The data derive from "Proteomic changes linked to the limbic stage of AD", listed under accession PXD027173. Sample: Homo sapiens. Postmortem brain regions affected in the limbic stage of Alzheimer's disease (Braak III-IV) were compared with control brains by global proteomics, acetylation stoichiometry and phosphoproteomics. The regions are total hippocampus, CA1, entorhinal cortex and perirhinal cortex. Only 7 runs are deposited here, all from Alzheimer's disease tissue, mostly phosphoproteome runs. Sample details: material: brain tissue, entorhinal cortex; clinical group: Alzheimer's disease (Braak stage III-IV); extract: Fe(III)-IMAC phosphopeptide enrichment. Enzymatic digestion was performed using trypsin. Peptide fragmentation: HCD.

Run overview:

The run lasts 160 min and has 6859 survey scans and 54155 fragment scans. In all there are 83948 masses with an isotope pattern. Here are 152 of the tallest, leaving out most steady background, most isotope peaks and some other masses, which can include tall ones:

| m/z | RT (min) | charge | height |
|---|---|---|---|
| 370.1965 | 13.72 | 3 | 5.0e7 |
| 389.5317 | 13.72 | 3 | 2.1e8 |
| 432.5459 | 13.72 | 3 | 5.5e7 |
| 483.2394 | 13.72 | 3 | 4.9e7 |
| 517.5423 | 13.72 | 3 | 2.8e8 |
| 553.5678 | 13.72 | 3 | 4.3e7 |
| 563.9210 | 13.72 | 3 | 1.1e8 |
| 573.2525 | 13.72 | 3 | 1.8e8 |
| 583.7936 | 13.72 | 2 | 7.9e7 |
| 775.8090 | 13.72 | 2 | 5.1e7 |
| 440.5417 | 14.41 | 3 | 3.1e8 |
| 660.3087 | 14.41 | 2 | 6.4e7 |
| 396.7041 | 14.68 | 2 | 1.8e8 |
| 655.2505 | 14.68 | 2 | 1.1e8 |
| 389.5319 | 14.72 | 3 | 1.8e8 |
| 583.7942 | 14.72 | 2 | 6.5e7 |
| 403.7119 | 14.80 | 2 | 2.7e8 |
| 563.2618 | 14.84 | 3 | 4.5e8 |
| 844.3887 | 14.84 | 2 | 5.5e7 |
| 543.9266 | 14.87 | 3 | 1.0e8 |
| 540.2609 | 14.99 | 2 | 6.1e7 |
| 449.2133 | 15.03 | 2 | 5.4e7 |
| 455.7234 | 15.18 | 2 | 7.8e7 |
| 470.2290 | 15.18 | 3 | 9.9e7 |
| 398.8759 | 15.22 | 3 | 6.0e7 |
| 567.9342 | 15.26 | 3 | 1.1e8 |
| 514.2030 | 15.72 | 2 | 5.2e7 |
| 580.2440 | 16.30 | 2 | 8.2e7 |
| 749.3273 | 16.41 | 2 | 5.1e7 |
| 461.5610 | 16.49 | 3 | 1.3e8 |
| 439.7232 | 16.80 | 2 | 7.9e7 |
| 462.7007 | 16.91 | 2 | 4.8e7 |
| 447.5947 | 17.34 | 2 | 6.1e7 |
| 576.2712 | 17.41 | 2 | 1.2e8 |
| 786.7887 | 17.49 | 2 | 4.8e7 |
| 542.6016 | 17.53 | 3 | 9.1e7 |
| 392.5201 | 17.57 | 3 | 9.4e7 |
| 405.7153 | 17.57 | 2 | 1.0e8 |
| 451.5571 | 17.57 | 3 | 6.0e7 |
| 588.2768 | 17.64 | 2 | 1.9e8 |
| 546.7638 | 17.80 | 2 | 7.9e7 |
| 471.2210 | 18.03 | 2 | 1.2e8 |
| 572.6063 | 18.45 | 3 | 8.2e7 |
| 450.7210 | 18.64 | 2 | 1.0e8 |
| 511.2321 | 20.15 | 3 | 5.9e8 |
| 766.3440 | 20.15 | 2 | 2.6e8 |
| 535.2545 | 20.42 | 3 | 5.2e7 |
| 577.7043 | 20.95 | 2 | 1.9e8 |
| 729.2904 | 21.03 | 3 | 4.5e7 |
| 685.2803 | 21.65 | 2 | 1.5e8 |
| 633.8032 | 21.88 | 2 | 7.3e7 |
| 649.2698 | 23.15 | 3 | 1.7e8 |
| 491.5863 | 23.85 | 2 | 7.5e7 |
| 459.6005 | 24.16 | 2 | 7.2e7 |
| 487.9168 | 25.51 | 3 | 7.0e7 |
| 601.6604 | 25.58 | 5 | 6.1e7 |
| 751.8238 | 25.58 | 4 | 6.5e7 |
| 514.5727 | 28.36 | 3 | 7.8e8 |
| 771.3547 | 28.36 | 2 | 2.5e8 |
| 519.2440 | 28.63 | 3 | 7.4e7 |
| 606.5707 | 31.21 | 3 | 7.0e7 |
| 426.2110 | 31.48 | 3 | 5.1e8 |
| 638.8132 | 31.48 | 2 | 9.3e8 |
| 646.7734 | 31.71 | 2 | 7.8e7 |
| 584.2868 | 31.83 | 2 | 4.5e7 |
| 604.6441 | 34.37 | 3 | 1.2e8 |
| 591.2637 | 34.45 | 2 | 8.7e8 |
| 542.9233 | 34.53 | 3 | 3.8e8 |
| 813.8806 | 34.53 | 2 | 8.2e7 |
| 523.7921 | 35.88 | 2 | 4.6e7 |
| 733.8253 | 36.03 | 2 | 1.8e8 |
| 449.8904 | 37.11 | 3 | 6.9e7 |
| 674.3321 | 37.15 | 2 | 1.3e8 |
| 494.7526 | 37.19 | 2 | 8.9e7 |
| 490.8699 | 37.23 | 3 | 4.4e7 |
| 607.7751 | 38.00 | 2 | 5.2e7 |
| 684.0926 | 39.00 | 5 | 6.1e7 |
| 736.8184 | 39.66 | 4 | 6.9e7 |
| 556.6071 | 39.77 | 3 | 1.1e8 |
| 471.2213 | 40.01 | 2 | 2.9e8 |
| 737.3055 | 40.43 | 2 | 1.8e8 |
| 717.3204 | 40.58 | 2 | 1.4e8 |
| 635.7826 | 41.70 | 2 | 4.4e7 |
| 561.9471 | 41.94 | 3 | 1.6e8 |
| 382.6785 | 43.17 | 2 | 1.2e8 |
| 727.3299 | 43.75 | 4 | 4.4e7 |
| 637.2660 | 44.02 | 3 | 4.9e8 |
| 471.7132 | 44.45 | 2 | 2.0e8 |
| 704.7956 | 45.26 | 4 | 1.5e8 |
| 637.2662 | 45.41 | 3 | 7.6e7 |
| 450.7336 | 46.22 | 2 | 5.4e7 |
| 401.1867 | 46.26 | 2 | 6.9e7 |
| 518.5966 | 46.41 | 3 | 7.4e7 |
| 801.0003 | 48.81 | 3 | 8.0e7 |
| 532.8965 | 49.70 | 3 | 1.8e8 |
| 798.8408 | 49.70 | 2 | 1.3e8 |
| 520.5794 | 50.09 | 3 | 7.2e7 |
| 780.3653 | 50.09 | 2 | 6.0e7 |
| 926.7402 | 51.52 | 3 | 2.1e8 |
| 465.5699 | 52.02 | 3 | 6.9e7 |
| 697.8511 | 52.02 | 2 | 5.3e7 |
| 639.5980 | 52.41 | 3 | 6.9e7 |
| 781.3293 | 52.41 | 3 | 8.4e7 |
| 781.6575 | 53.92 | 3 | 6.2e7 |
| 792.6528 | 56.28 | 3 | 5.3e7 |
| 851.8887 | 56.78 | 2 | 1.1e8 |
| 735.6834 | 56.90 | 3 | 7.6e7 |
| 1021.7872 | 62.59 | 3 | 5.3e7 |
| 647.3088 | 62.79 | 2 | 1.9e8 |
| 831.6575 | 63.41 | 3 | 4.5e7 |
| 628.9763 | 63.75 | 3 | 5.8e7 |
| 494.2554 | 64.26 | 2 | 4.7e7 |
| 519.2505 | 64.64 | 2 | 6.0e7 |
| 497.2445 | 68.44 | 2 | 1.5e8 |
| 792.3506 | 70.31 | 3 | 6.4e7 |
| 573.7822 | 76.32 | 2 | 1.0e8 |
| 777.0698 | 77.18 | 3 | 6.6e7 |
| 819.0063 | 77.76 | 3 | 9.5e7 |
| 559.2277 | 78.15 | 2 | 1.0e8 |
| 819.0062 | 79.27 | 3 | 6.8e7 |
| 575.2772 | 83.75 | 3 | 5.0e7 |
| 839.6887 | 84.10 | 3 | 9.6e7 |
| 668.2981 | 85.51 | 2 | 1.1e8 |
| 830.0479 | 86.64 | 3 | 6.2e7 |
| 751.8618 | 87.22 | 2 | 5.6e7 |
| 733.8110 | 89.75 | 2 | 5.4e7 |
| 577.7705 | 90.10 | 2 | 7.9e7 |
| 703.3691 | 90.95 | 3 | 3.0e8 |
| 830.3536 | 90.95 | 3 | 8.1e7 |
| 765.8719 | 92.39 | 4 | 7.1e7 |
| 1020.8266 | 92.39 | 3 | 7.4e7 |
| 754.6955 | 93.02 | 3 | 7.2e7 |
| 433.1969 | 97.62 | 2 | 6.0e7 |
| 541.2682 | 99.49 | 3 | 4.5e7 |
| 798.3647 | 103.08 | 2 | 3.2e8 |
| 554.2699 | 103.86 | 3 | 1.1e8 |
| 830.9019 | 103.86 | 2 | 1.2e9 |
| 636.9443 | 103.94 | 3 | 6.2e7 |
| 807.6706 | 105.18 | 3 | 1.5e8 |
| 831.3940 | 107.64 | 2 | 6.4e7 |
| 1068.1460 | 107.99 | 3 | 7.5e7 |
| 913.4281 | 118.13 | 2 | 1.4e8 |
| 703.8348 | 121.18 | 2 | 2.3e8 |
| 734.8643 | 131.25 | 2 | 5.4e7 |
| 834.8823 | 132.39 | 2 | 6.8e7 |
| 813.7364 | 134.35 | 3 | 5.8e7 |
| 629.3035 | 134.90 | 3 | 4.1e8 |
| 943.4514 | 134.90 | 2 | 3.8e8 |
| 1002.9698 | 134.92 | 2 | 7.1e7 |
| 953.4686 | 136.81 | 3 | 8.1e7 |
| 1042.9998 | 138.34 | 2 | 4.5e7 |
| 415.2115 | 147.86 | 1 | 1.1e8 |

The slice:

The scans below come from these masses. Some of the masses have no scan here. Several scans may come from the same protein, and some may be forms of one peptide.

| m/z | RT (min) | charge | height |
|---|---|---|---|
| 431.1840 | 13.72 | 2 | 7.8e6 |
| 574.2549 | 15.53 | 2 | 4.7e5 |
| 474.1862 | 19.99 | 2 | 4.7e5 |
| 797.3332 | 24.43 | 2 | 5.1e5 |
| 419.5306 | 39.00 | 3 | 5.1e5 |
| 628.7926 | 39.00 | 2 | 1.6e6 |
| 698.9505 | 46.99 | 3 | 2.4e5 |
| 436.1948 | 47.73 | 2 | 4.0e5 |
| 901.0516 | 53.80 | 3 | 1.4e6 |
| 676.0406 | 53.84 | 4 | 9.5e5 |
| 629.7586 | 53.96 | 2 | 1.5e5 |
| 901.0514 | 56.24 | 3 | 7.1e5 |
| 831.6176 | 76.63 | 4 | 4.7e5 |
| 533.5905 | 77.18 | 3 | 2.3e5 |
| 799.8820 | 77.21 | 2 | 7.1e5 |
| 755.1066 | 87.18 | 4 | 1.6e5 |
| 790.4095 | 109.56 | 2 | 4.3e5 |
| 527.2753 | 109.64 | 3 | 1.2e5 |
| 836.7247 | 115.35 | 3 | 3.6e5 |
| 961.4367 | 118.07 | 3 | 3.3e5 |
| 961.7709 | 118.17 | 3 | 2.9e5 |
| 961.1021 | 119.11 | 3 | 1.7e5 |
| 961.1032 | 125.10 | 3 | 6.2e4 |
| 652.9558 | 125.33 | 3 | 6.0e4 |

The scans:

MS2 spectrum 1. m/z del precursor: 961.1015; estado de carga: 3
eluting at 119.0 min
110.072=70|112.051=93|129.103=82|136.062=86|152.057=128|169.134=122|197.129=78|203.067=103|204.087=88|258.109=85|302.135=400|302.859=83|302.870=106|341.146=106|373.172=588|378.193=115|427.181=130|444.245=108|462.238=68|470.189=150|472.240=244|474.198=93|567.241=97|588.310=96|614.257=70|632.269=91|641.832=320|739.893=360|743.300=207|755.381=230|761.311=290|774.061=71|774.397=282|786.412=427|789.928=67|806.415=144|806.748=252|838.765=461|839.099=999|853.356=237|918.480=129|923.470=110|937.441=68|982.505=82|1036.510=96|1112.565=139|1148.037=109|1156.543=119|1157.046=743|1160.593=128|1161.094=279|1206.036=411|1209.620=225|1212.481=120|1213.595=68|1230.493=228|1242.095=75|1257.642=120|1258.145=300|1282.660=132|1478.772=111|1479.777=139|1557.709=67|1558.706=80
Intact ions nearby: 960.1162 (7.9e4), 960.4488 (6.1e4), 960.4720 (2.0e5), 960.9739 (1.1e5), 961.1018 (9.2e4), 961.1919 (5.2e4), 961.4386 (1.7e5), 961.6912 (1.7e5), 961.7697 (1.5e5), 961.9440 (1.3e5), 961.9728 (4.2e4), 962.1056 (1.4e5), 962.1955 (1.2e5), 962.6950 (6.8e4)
Matched peaks: immonium H (110.072) | b2+ (203.067) | b3+ (302.135) | b4+ (373.172) | y9-H3PO4++ (378.193) | y9++ (427.181) | a5+ (444.245) | b5+ (472.240) | y9-H3PO4+ (755.381) | y9+ (853.356) | y23-H3PO4++ (1156.543)
Putative peptide: SDVAVPLTLHGYSDLDSEEPGTGGAAS(+79.97)R
Conf.: very weak
Could also be: SDVAVPLTLHGYSDLDSEEPGT(+79.97)GGAASR (very weak)
Same sequence; the site is what is uncertain.

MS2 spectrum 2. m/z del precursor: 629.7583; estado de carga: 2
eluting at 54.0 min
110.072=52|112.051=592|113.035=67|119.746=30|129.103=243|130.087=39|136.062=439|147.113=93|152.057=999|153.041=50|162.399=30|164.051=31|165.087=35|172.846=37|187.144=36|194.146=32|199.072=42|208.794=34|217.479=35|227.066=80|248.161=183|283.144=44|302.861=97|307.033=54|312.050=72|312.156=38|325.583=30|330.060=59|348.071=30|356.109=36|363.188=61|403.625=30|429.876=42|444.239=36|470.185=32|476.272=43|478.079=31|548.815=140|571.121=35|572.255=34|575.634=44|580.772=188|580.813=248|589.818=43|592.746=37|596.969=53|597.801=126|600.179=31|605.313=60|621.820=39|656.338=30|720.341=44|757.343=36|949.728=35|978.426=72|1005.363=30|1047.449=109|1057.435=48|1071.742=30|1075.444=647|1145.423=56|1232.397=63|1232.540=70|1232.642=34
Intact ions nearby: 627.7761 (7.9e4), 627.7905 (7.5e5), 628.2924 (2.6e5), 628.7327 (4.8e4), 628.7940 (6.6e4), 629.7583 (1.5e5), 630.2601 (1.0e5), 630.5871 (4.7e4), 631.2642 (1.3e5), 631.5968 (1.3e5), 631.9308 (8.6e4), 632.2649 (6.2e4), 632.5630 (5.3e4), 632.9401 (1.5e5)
Matched peaks: y1-H2O+ (129.103) | y1-NH3+ (130.087) | y1+ (147.113) | y2+ (248.161) | b3-H3PO4+ (312.156) | y3+ (363.188) | y4+ (476.272) | prec-H3PO4++ (580.772) | y5+ (605.313) | y6+ (720.341) | y8+ (978.426) | y9-H3PO4+ (1047.449) | y9+ (1145.423)
Putative peptide: IS(+79.97)EEDELDTK
Conf.: very strong

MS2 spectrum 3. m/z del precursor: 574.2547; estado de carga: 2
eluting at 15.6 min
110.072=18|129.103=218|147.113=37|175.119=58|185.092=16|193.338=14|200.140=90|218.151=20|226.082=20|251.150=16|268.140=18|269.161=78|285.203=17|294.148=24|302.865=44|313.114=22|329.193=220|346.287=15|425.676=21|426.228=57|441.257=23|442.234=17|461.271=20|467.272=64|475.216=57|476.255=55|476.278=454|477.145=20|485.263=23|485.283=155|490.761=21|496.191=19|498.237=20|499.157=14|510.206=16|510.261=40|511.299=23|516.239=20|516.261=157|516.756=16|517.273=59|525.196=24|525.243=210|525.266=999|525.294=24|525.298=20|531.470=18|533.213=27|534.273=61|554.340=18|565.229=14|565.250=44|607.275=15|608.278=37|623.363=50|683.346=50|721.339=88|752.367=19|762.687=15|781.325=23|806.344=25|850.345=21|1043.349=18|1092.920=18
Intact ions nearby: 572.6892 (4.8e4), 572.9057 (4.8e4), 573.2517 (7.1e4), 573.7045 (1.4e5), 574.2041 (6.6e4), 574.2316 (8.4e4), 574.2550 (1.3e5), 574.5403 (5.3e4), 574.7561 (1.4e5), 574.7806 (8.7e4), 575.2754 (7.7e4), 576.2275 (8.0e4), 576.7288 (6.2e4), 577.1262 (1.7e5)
Matched peaks: y1+ (175.119) | b2+ (285.203) | y3+ (329.193) | b4-H3PO4+ (441.257) | y4+ (496.191) | y8++ (510.206) | y5-H3PO4+ (511.299) | prec-H3PO4++ (525.266) | b5-H3PO4+ (554.340) | prec-H2O++ (565.250) | b6-H3PO4+ (721.339)
Putative peptide: KRS(+79.97)SLS(+79.97)PGR
Conf.: weak
Could also be: KRSS(+79.97)LS(+79.97)PGR (weak)
Same sequence; the site is what is uncertain.

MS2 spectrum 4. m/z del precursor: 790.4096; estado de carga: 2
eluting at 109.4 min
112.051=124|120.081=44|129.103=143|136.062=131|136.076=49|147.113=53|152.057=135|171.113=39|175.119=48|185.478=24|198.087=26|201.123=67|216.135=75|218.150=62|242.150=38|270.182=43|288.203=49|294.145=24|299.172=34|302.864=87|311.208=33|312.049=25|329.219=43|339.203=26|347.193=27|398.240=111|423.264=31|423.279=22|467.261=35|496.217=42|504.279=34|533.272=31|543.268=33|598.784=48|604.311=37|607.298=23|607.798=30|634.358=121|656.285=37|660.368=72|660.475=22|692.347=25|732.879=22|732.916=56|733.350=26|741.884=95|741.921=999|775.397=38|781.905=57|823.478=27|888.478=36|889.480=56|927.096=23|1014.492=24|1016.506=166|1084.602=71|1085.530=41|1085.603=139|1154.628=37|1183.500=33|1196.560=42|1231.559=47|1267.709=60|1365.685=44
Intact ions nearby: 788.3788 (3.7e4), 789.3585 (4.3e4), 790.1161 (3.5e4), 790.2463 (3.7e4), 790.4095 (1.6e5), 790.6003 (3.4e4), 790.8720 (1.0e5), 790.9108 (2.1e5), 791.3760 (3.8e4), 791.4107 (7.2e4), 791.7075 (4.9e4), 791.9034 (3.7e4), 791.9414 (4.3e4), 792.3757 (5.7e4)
Matched peaks: y1+ (175.119) | b2+ (216.135) | y2+ (288.203) | b3-H2O+ (311.208) | b3+ (329.219) | b4-H3PO4+ (398.240) | b4+ (496.217) | y4+ (504.279) | y6+ (660.368) | y7+ (775.397) | y8+ (888.478) | y10+ (1084.602)
Putative peptide: SKLS(+79.97)PVLDGVSELR
Conf.: very strong

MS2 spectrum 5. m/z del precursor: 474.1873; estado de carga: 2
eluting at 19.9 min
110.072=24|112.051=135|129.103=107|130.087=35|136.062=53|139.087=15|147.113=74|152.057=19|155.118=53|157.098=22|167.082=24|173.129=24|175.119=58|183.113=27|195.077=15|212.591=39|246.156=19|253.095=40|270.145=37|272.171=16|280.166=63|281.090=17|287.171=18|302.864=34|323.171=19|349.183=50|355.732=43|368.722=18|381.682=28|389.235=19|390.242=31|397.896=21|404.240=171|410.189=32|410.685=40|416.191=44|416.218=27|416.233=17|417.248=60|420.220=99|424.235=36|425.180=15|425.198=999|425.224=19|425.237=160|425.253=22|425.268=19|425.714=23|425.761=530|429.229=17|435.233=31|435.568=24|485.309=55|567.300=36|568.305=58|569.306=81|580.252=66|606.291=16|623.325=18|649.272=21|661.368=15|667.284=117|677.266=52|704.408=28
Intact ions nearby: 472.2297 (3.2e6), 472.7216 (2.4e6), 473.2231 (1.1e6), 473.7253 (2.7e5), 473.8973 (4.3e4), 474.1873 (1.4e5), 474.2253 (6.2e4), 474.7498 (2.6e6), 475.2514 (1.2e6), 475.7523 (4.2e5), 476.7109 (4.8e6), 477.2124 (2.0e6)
Matched peaks: y1+ (175.119) | b2-H3PO4+ (183.113) | a2+ (253.095) | b3-H3PO4+ (270.145) | b2+ (281.090) | y3+ (349.183) | y7-H2O++ (381.682) | y4+ (420.220) | prec-H3PO4++ (425.198) | y5+ (580.252) | y6-H2O+ (649.272) | y6+ (667.284)
Putative peptide: S(+79.97)LSC(+57.02)ASSR
Conf.: very strong

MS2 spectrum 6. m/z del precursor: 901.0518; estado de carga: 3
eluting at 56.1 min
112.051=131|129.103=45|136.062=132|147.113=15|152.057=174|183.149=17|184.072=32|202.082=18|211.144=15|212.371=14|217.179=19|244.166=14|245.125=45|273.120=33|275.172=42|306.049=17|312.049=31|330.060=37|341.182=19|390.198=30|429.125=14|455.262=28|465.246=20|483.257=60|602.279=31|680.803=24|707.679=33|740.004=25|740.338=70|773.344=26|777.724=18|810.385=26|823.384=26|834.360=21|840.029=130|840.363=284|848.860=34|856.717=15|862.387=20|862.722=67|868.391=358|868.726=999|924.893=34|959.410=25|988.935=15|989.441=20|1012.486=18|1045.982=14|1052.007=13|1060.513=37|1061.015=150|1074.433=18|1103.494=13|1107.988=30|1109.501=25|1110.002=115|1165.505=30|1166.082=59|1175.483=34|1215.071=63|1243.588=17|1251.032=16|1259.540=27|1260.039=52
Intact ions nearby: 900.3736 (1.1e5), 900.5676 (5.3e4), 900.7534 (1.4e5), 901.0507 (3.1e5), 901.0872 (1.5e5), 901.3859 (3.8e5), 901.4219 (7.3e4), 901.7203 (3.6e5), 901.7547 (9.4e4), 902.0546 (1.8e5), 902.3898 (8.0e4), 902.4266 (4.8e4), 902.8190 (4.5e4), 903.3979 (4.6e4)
Matched peaks: y1-H2O+ (129.103) | y1+ (147.113) | y3+ (275.172) | y4+ (390.198) | y6+ (602.279) | y14++ (680.803) | y8+ (773.344) | prec-H3PO4+++ (868.391) | prec-H3PO4+++ 13C (868.726) | y18++ (924.893) | y10+ (959.410) | y19++ (988.935) | y19++ 13C (989.441) | y11+ (1074.433) | y12+ (1175.483)
Putative peptide: LS(+79.97)TDDLKTEEEGKTDGEGNPDDGAK
Conf.: weak
Could also be: LST(+79.97)DDLKTEEEGKTDGEGNPDDGAK (very weak)
Same sequence; the site is what is uncertain.

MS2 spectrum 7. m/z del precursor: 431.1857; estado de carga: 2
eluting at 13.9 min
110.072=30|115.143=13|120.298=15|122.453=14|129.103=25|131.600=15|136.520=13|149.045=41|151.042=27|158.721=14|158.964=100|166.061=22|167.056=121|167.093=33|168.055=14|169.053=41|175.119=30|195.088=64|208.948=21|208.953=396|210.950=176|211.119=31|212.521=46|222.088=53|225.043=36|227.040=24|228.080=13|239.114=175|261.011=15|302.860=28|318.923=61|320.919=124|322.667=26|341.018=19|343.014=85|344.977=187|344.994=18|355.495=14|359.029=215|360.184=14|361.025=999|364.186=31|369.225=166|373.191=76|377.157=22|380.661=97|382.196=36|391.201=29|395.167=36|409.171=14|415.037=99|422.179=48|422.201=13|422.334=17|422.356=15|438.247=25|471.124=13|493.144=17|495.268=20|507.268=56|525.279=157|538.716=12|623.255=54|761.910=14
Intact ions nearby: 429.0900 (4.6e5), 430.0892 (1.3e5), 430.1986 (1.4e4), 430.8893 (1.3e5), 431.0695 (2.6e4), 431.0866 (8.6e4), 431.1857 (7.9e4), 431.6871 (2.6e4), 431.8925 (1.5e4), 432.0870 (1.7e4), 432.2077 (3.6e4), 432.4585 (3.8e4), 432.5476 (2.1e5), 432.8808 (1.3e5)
Matched peaks: immonium H (110.072) | y1+ (175.119) | a2+ (211.119) | b2+ (239.114) | y3+ (369.225) | y6++ (380.661) | prec-H3PO4++ (382.196) | b4-H3PO4+ (395.167) | prec-H2O++ (422.179) | y4-H3PO4+ (438.247) | b4+ (493.144) | y5-H3PO4+ (525.279) | y5+ (623.255)
Putative peptide: THSS(+79.97)PPR
Conf.: moderate
Could also be: THS(+79.97)SPPR (very weak)
Same sequence; the site is what is uncertain.

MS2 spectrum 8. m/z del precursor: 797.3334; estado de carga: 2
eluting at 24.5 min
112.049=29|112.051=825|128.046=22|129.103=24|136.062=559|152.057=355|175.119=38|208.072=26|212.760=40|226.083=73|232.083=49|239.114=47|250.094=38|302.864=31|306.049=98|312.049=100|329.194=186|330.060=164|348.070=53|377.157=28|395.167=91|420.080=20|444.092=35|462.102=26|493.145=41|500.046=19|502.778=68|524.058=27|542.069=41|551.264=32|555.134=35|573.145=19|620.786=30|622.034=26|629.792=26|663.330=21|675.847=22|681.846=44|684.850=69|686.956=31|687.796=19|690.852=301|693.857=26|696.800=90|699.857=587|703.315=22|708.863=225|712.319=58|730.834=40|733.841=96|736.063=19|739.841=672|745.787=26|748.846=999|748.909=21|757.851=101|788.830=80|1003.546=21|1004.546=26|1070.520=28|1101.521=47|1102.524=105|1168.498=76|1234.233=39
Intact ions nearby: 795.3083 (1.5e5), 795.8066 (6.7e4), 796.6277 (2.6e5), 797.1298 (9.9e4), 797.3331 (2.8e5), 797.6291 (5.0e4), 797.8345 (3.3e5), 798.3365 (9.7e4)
Matched peaks: y1+ (175.119) | y3+ (329.194) | b4-H3PO4+ (395.167) | b4+ (493.145) | y10++ (551.264) | y10-H3PO4+ (1003.546) | y10-H3PO4+ 13C (1004.546) | y10+ (1101.521)
Putative peptide: T(+79.97)HSSPPRAPSS(+79.97)PGR
Conf.: very weak
Could also be: THSS(+79.97)PPRAPSS(+79.97)PGR (very weak); THS(+79.97)SPPRAPSS(+79.97)PGR (very weak); T(+79.97)HSSPPRAPS(+79.97)SPGR (very weak)
Same sequence; the site is what is uncertain.

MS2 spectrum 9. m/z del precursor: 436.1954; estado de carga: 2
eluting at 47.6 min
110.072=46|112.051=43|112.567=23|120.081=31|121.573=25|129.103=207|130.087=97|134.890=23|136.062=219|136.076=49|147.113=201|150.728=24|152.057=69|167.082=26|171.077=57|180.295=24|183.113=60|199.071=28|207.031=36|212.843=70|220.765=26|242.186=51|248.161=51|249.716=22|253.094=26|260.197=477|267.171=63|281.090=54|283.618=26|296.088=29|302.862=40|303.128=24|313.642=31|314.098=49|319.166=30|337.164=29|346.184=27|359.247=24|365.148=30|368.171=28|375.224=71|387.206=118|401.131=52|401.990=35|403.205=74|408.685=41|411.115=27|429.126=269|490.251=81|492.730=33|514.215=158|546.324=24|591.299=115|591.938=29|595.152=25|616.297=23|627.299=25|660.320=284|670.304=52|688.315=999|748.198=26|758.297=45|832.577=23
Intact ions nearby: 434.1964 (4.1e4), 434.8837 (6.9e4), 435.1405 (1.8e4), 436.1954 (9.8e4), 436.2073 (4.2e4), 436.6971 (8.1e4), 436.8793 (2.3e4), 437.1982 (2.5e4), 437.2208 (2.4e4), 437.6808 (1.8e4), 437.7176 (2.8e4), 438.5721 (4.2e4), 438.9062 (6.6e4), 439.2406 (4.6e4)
Matched peaks: y1-H2O+ (129.103) | y1-NH3+ (130.087) | y1+ (147.113) | b2-H3PO4+ (183.113) | y2-H2O+ (242.186) | a2+ (253.094) | y2+ (260.197) | b2+ (281.090) | y3+ (375.224) | prec-H3PO4++ (387.206) | y4+ (490.251) | b5-H3PO4+ (514.215) | y5+ (591.299) | b6-H3PO4+ (627.299) | y6-H3PO4+ (660.320) | y6+ (758.297)
Putative peptide: LS(+79.97)TDDLK
Conf.: very strong

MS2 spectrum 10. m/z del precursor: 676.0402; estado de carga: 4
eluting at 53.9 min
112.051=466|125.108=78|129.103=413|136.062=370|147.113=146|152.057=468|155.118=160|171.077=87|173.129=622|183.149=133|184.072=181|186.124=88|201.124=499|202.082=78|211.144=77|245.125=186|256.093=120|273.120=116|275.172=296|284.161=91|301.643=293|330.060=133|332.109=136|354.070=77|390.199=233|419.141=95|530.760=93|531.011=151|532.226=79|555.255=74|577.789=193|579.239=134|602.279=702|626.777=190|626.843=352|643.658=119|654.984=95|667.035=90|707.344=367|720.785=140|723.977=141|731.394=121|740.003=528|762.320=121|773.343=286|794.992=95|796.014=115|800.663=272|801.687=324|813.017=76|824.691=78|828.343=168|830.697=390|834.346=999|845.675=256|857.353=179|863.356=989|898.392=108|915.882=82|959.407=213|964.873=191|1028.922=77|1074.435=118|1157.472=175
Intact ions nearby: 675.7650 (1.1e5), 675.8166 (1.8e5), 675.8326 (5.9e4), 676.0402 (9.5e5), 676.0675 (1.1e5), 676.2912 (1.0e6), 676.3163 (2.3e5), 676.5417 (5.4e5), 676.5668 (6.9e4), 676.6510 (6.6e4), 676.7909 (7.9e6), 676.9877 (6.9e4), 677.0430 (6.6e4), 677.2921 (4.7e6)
Matched peaks: y1-H2O+ (129.103) | y1+ (147.113) | a2+ (173.129) | internal GK (186.124) | b2+ (201.124) | y3+ (275.172) | b3-H2O+ (284.161) | y6++ (301.643) | internal TDD (332.109) | internal T(+79.97)DG (354.070) | y4+ (390.199) | internal STDD (419.141) | b5+ (532.226) | y12-H3PO4++ (579.239) | y6+ (602.279) | y14++ (720.785) | y20+++ (723.977) | y21+++ (762.320) | y8+ (773.343) | y22+++ (800.663) | y23+++ (834.346) | y24+++ (863.356) | y18-H3PO4++ (915.882) | y10+ (959.407) | y18++ (964.873) | y19++ (1028.922) | y11+ (1074.435) | y12-H3PO4+ (1157.472)
Putative peptide: LSTDDLKTEEEGKT(+79.97)DGEGNPDDGAK
Conf.: strong

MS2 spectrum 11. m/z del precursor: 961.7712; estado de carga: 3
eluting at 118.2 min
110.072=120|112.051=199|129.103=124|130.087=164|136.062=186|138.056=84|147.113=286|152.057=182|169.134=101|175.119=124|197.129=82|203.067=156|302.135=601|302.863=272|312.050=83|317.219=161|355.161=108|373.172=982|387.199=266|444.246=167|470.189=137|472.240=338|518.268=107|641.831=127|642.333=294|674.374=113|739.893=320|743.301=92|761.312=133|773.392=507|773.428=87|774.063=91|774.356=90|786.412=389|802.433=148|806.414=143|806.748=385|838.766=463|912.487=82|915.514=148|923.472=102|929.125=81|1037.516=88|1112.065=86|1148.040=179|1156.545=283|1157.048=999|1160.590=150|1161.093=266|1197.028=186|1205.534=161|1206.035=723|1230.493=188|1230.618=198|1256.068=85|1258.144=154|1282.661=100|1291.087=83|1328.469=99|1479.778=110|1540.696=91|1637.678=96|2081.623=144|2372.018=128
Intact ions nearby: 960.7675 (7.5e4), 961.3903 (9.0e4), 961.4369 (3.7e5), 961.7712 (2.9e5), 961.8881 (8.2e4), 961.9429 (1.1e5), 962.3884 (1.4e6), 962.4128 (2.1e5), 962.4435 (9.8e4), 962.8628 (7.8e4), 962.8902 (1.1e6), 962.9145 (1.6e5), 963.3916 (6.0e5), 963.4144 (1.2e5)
Matched peaks: immonium H (110.072) | y1+ (175.119) | b2+ (203.067) | b3+ (302.135) | b4-H2O+ (355.161) | b4+ (373.172) | y9++ (387.199) | a5+ (444.246) | b5+ (472.240) | y6+ (518.268) | y9+ (773.392) | y23-H3PO4++ (1156.545) | y23-H3PO4++ 13C (1157.048) | y23-NH3++ (1197.028) | y23++ (1205.534) | y23++ 13C (1206.035)
Putative peptide: SDVAVPLTLHGYSDLDS(+79.97)EEPGTGGAASR isolated at M+2
Conf.: weak
Could also be: SDVAVPLTLHGYS(+79.97)DLDSEEPGTGGAASR isolated at M+2 (very weak); SDVAVPLT(+79.97)LHGYSDLDSEEPGTGGAASR isolated at M+2 (very weak)
Same sequence; the site is what is uncertain.

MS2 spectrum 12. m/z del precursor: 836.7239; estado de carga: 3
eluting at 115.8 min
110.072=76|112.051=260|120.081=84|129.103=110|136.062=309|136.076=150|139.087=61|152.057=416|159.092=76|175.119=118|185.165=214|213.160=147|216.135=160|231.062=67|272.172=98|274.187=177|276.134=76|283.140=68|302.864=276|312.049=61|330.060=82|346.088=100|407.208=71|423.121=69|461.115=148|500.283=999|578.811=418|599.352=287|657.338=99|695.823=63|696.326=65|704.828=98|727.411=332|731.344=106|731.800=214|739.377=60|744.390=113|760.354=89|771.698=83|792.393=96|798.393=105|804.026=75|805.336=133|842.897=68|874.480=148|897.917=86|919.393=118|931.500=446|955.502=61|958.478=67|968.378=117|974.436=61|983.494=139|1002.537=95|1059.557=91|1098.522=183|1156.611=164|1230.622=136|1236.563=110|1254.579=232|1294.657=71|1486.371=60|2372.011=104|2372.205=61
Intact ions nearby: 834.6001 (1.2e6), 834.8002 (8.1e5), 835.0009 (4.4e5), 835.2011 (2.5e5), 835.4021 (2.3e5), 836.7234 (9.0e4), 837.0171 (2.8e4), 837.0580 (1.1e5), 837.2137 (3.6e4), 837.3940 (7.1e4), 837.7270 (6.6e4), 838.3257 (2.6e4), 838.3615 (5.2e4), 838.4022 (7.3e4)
Matched peaks: immonium H (110.072) | immonium F (120.081) | immonium W (159.092) | y1+ (175.119) | a2+ (185.165) | b2+ (213.160) | y2+ (274.187) | internal FQ (276.134) | internal PGAG (283.140) | y4+ (500.283) | y11++ (578.811) | y5+ (599.352) | b14-H3PO4++ (704.828) | y6+ (727.411) | y7+ (874.480) | y17-H2O++ (919.393) | y8+ (931.500) | a9+ (955.502) | b9+ (983.494) | y9+ (1002.537) | y10+ (1059.557) | b10+ (1098.522) | y11+ (1156.611) | b12-H3PO4+ (1254.579)
Putative peptide: VITTHTSGWDSS(+79.97)PGAGFQVPEVR
Conf.: moderate
Could also be: VITTHTSGWDS(+79.97)SPGAGFQVPEVR (very weak)
Same sequence; the site is what is uncertain.

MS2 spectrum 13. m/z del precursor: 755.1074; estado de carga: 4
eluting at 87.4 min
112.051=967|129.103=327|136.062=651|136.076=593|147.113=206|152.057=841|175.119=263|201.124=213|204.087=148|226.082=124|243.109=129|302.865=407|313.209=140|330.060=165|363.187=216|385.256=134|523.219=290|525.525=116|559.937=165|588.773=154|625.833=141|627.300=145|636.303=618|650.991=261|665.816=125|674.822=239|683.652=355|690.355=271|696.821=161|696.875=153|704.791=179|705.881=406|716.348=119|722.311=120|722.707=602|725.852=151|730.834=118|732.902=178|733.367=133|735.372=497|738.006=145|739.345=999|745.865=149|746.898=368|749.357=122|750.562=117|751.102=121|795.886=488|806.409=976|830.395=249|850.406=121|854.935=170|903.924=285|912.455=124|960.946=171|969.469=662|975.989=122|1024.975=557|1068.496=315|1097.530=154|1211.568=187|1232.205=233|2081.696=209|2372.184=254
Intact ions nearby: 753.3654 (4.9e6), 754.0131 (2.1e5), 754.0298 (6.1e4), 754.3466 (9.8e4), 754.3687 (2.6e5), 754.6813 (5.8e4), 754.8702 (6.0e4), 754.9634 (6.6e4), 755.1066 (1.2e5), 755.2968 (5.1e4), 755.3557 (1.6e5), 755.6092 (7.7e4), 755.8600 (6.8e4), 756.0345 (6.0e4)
Matched peaks: y1-H2O+ (129.103) | immonium Y (136.076) | y1+ (147.113) | internal IS (201.124) | internal NQ (243.109) | b2+ (313.209) | y3+ (363.187) | y4+ (523.219) | b15+++ (559.937) | b12-H3PO4++ (625.833) | y5+ (636.303) | b12-H2O++ (665.816) | b12++ (674.822) | b18+++ (683.652) | b13-H3PO4++ (690.355) | b13-NH3++ (730.834) | y6+ (735.372) | b19+++ (738.006) | b13++ (739.345) | b14-H3PO4++ (746.898) | b14++ (795.886) | y7+ (806.409) | b15-H2O++ (830.395) | b16-H3PO4++ (854.935) | b16++ (903.924) | b17++ (960.946) | y8+ (969.469) | b18-H3PO4++ (975.989) | b18++ (1024.975) | y9+ (1097.530) | y10+ (1211.568)
Putative peptide: RRPVSVS(+79.97)PSSSQEISENQYAVIC(+57.02)SEK
Conf.: moderate
Could also be: RRPVS(+79.97)VSPSSSQEISENQYAVIC(+57.02)SEK (very weak); RRPVSVSPS(+79.97)SSQEISENQYAVIC(+57.02)SEK (very weak); RRPVSVSPSS(+79.97)SQEISENQYAVIC(+57.02)SEK (very weak)
Same sequence; the site is what is uncertain.

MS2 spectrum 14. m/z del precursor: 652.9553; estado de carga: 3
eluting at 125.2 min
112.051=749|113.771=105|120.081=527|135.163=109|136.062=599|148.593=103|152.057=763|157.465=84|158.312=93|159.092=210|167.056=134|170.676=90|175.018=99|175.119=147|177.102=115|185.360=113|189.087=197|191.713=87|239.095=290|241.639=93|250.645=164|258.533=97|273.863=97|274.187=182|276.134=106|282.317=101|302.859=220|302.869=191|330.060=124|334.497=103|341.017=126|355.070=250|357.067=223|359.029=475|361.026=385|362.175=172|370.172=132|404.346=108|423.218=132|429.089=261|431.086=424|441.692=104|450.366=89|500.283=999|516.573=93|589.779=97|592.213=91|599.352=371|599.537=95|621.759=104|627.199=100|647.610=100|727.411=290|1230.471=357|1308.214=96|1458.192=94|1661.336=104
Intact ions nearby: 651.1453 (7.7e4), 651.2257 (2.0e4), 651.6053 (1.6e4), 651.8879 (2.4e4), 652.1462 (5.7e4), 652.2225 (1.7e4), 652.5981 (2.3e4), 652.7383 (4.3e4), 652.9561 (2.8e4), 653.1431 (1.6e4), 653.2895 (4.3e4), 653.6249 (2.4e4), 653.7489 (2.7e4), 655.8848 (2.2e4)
Matched peaks: immonium F (120.081) | immonium W (159.092) | y1+ (175.119) | b2+ (189.087) | y4-H2O++ (241.639) | y4++ (250.645) | y2+ (274.187) | internal AGF (276.134) | y4+ (500.283) | y5+ (599.352) | y6+ (727.411)
Putative peptide: TSGWDSS(+79.97)PGAGFQVPEVR
Conf.: moderate
Could also be: TSGWDS(+79.97)SPGAGFQVPEVR (very weak)
Same sequence; the site is what is uncertain.

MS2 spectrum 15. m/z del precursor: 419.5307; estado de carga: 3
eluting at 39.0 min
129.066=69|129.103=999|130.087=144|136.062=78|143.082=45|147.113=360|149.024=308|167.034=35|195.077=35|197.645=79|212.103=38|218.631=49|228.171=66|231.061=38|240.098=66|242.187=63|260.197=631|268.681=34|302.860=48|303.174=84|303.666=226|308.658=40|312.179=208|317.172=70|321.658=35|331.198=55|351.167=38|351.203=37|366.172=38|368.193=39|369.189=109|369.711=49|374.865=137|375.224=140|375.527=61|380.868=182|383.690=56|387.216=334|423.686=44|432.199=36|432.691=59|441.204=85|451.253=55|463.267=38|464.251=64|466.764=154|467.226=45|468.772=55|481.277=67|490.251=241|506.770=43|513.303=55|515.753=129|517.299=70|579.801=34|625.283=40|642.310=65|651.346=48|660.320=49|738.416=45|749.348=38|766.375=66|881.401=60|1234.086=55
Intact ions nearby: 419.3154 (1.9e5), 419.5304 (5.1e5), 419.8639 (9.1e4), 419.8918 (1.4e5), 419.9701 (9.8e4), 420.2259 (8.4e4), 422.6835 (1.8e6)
Compared with scan 9, the neutral mass is about 385.19 Da heavier. Recurring here: scan 9's y1+, y2+, y3+ and y4+.
Matched peaks: y1-H2O+ (129.103) | y1-NH3+ (130.087) | y1+ (147.113) | b2-H2O+ (240.098) | y2-H2O+ (242.187) | y2+ (260.197) | b3-H2O+ (368.193) | y3+ (375.224) | y8-H3PO4++ (451.253) | b4-H2O+ (481.277) | y4+ (490.251) | y6-H3PO4+ (660.320)
Putative peptide: EQKLS(+79.97)TDDLK
Conf.: strong
Could also be: EQKLST(+79.97)DDLK (very weak)
Same sequence; the site is what is uncertain.

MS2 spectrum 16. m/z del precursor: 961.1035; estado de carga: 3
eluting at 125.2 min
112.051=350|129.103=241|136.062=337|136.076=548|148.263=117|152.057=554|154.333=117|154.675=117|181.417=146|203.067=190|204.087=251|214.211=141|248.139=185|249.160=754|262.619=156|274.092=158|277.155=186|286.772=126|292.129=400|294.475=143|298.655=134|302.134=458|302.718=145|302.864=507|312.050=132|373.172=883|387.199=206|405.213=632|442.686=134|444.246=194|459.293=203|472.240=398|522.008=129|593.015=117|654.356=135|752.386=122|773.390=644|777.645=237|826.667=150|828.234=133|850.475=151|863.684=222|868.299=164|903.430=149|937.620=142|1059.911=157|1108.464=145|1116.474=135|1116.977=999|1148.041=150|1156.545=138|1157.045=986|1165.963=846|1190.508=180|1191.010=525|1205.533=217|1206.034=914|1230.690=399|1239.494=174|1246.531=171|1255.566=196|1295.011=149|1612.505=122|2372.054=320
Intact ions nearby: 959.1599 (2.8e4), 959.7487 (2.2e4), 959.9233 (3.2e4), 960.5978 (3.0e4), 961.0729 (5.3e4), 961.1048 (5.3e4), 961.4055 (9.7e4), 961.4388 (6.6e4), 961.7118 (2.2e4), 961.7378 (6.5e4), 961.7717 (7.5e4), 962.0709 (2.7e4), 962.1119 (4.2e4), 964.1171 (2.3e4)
Matched peaks: immonium Y (136.076) | b2+ (203.067) | b3+ (302.134) | b4+ (373.172) | y9++ (387.199) | a5+ (444.246) | b5+ (472.240) | y9+ (773.390) | y23-H3PO4++ (1156.545) | y23++ (1205.533)
Putative peptide: SDVAVPLTLHGYSDLDS(+79.97)EEPGTGGAASR
Conf.: very weak
Could also be: SDVAVPLTLHGYS(+79.97)DLDSEEPGTGGAASR (very weak); SDVAVPLT(+79.97)LHGYSDLDSEEPGTGGAASR (very weak)
Same sequence; the site is what is uncertain.

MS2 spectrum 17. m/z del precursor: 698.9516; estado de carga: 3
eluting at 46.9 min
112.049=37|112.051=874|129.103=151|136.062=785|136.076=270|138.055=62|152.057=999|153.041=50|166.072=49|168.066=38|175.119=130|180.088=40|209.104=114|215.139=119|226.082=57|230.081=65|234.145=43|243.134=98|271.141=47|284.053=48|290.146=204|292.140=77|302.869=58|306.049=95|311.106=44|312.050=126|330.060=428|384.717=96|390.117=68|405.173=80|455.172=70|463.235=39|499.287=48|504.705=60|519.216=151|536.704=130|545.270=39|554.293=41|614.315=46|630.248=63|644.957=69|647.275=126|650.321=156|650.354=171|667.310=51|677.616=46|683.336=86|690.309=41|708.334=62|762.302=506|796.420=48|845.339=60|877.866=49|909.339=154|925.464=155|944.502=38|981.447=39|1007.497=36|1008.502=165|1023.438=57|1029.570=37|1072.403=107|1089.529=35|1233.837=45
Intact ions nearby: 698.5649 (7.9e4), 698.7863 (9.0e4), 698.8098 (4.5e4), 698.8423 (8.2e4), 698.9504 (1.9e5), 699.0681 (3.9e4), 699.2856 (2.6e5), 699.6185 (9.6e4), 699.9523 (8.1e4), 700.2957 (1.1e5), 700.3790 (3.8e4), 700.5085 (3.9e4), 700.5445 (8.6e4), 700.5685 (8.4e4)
Matched peaks: immonium Y (136.076) | y1+ (175.119) | a2+ (215.139) | b2+ (243.134) | y2+ (290.146) | y3+ (405.173) | y7++ (455.172) | b8-H3PO4++ (463.235) | b4+ (499.287) | y8-CH4SO++ (504.705) | y4+ (519.216) | y8++ (536.704) | b5+ (614.315) | y5-NH3+ (630.248) | y5+ (647.275) | prec-CH4SO+++ (677.616) | b6-H3PO4+ (683.336) | y6+ (762.302) | b7-H3PO4+ (796.420) | y7-CH4SO+ (845.339) | y14-H3PO4++ (877.866) | y7+ (909.339) | b8-H3PO4+ (925.464) | b8+ (1023.438) | y8+ (1072.403)
Putative peptide: LEKQN(+0.98)S(+79.97)LEYM(+15.99)DQNDDR
Conf.: strong

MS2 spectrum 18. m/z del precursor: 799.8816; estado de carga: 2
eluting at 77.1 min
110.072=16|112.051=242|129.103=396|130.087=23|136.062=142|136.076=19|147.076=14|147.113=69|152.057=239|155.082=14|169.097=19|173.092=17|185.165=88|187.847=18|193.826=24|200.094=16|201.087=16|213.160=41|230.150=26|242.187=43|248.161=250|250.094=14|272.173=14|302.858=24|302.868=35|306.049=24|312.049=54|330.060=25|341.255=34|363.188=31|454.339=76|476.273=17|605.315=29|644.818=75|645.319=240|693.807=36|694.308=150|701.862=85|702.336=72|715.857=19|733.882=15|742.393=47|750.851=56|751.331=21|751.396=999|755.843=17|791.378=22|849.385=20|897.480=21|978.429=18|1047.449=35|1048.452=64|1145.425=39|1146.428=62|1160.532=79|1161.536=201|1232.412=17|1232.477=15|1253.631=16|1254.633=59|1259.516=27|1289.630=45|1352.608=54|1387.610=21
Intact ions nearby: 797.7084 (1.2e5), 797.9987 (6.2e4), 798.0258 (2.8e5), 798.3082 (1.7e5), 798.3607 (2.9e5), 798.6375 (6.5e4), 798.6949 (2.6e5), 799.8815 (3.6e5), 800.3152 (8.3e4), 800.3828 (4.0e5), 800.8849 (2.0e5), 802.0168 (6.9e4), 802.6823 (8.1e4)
Compared with scan 2, the neutral mass is about 340.25 Da heavier. Recurring here: that scan's y1+, y2+, y3+, y4+, y5+, y8+ and y9+.
Matched peaks: y1-H2O+ (129.103) | y1-NH3+ (130.087) | y1+ (147.113) | a2+ (185.165) | b2+ (213.160) | y2-H2O+ (230.150) | y2+ (248.161) | b3+ (341.255) | y3+ (363.188) | b4+ (454.339) | y4+ (476.273) | y5+ (605.315) | y11-H3PO4++ (644.818) | y11++ (693.807) | y6-H2O+ (702.336) | y7+ (849.385) | y8+ (978.429) | y9-H3PO4+ (1047.449) | y9+ (1145.425) | y10-H3PO4+ (1160.532) | b11-H3PO4+ (1253.631)
Putative peptide: VLKIS(+79.97)EEDELDTK
Conf.: very strong

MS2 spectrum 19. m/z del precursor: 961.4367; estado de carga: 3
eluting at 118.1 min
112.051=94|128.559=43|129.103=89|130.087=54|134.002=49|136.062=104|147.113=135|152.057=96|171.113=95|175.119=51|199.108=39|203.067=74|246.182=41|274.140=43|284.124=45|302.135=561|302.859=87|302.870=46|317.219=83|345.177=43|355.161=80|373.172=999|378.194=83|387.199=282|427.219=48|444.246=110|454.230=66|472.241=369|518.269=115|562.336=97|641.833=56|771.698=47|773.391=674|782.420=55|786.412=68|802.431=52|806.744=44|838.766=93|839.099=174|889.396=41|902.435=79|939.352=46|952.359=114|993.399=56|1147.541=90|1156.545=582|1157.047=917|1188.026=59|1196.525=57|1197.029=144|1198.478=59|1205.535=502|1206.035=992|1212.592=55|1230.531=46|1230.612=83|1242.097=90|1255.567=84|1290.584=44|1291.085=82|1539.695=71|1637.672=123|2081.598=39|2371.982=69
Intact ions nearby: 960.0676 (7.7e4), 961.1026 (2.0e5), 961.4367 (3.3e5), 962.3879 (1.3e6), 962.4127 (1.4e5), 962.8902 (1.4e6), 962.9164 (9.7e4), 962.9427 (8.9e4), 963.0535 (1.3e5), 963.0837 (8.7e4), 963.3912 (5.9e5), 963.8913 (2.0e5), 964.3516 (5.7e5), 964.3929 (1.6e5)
Matched peaks: internal VA (171.113) | y1+ (175.119) | b2+ (203.067) | a3+ (274.140) | b3-H2O+ (284.124) | b3+ (302.135) | a4+ (345.177) | b4-H2O+ (355.161) | b4+ (373.172) | y9-H2O++ (378.194) | y9++ (387.199) | a5+ (444.246) | b5-H2O+ (454.230) | b5+ (472.241) | y6+ (518.269) | internal PLTLH (562.336) | y9+ (773.391) | y10+ (902.435) | y19++ (993.399) | y23-H3PO4++ (1156.545) | y23-H3PO4++ 13C (1157.047) | y23-H2O++ (1196.525) | y23-NH3++ (1197.029) | y12+ (1198.478) | y23++ (1205.535) | y23++ 13C (1206.035) | b24-H2O++ (1230.531) | y25++ (1290.584) | y25++ 13C (1291.085)
Putative peptide: SDVAVPLTLHGYSDLDS(+79.97)EEPGTGGAASR isolated at M+1
Conf.: moderate
Could also be: SDVAVPLTLHGYS(+79.97)DLDSEEPGTGGAASR isolated at M+1 (very weak)
Same sequence; the site is what is uncertain.

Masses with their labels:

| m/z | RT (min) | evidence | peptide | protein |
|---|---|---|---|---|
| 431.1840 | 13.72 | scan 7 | THSS(+79.97)PPR (site uncertain) | HEPACAM |
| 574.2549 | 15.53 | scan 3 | KRS(+79.97)SLS(+79.97)PGR (site uncertain) | DDX23 |
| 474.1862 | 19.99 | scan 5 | S(+79.97)LSC(+57.02)ASSR | DTNA |
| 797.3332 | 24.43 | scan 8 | T(+79.97)HSSPPRAPSS(+79.97)PGR (only a guess) | HEPACAM, if the peptide is right |
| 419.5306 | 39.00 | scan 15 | EQKLS(+79.97)TDDLK (site uncertain) | SCN2B |
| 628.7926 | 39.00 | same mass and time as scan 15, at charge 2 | EQKLS(+79.97)TDDLK (site uncertain) | SCN2B |
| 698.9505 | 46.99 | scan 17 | LEKQN(+0.98)S(+79.97)LEYM(+15.99)DQNDDR | HEPACAM |
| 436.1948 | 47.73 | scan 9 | LS(+79.97)TDDLK | SCN2B |
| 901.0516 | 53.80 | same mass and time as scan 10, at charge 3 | LSTDDLKTEEEGKT(+79.97)DGEGNPDDGAK | SCN2B |
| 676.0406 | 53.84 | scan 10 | LSTDDLKTEEEGKT(+79.97)DGEGNPDDGAK | SCN2B |
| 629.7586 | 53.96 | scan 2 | IS(+79.97)EEDELDTK | PEA15 |
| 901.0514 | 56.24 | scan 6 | LS(+79.97)TDDLKTEEEGKTDGEGNPDDGAK (site uncertain) | SCN2B |
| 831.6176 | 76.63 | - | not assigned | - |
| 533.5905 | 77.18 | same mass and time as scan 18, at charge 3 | VLKIS(+79.97)EEDELDTK | PEA15 |
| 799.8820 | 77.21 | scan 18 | VLKIS(+79.97)EEDELDTK | PEA15 |
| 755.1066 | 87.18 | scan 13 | RRPVSVS(+79.97)PSSSQEISENQYAVIC(+57.02)SEK (site uncertain) | STXBP5 |
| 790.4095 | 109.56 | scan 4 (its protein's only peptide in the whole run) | SKLS(+79.97)PVLDGVSELR | TBR1 (rests on one peptide) |
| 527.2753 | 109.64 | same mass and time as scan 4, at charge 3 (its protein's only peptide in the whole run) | SKLS(+79.97)PVLDGVSELR | TBR1 (rests on one peptide) |
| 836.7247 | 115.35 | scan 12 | VITTHTSGWDSS(+79.97)PGAGFQVPEVR (site uncertain) | MAP6D1 |
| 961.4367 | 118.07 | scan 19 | SDVAVPLTLHGYSDLDS(+79.97)EEPGTGGAASR isolated at M+1 (site uncertain) | MAP6D1 |
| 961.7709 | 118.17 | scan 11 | SDVAVPLTLHGYSDLDS(+79.97)EEPGTGGAASR isolated at M+2 (site uncertain) | MAP6D1 |
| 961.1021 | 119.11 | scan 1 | SDVAVPLTLHGYSDLDSEEPGTGGAAS(+79.97)R (only a guess) | MAP6D1, if the peptide is right |
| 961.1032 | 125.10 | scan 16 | SDVAVPLTLHGYSDLDS(+79.97)EEPGTGGAASR (only a guess) | MAP6D1, if the peptide is right |
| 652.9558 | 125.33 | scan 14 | TSGWDSS(+79.97)PGAGFQVPEVR (site uncertain) | MAP6D1 |

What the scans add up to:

- Scans 2 and 18: 2 peptides of Astrocytic phosphoprotein PEA-15 (PEA15, Q15121). These scans cover residues 86-98 of its 130 residues.
- Scans 6, 9, 10 and 15: 3 peptides of Sodium channel regulatory subunit beta-2 (SCN2B, O60939). These scans cover residues 188-215 of its 215 residues.
- Scans 7 and 17: 2 peptides of Hepatic and glial cell adhesion molecule (HEPACAM, Q14CZ8). These scans cover residues 273-288 and 374-380 of its 416 residues. Scan 8 may belong here too.
- Scans 11, 12, 14 and 19: 3 peptides of MAP6 domain-containing protein 1 (MAP6D1, Q9H9H5). These scans cover residues 22-49 and 156-178 of its 199 residues. Scans 1 and 16 may belong here too.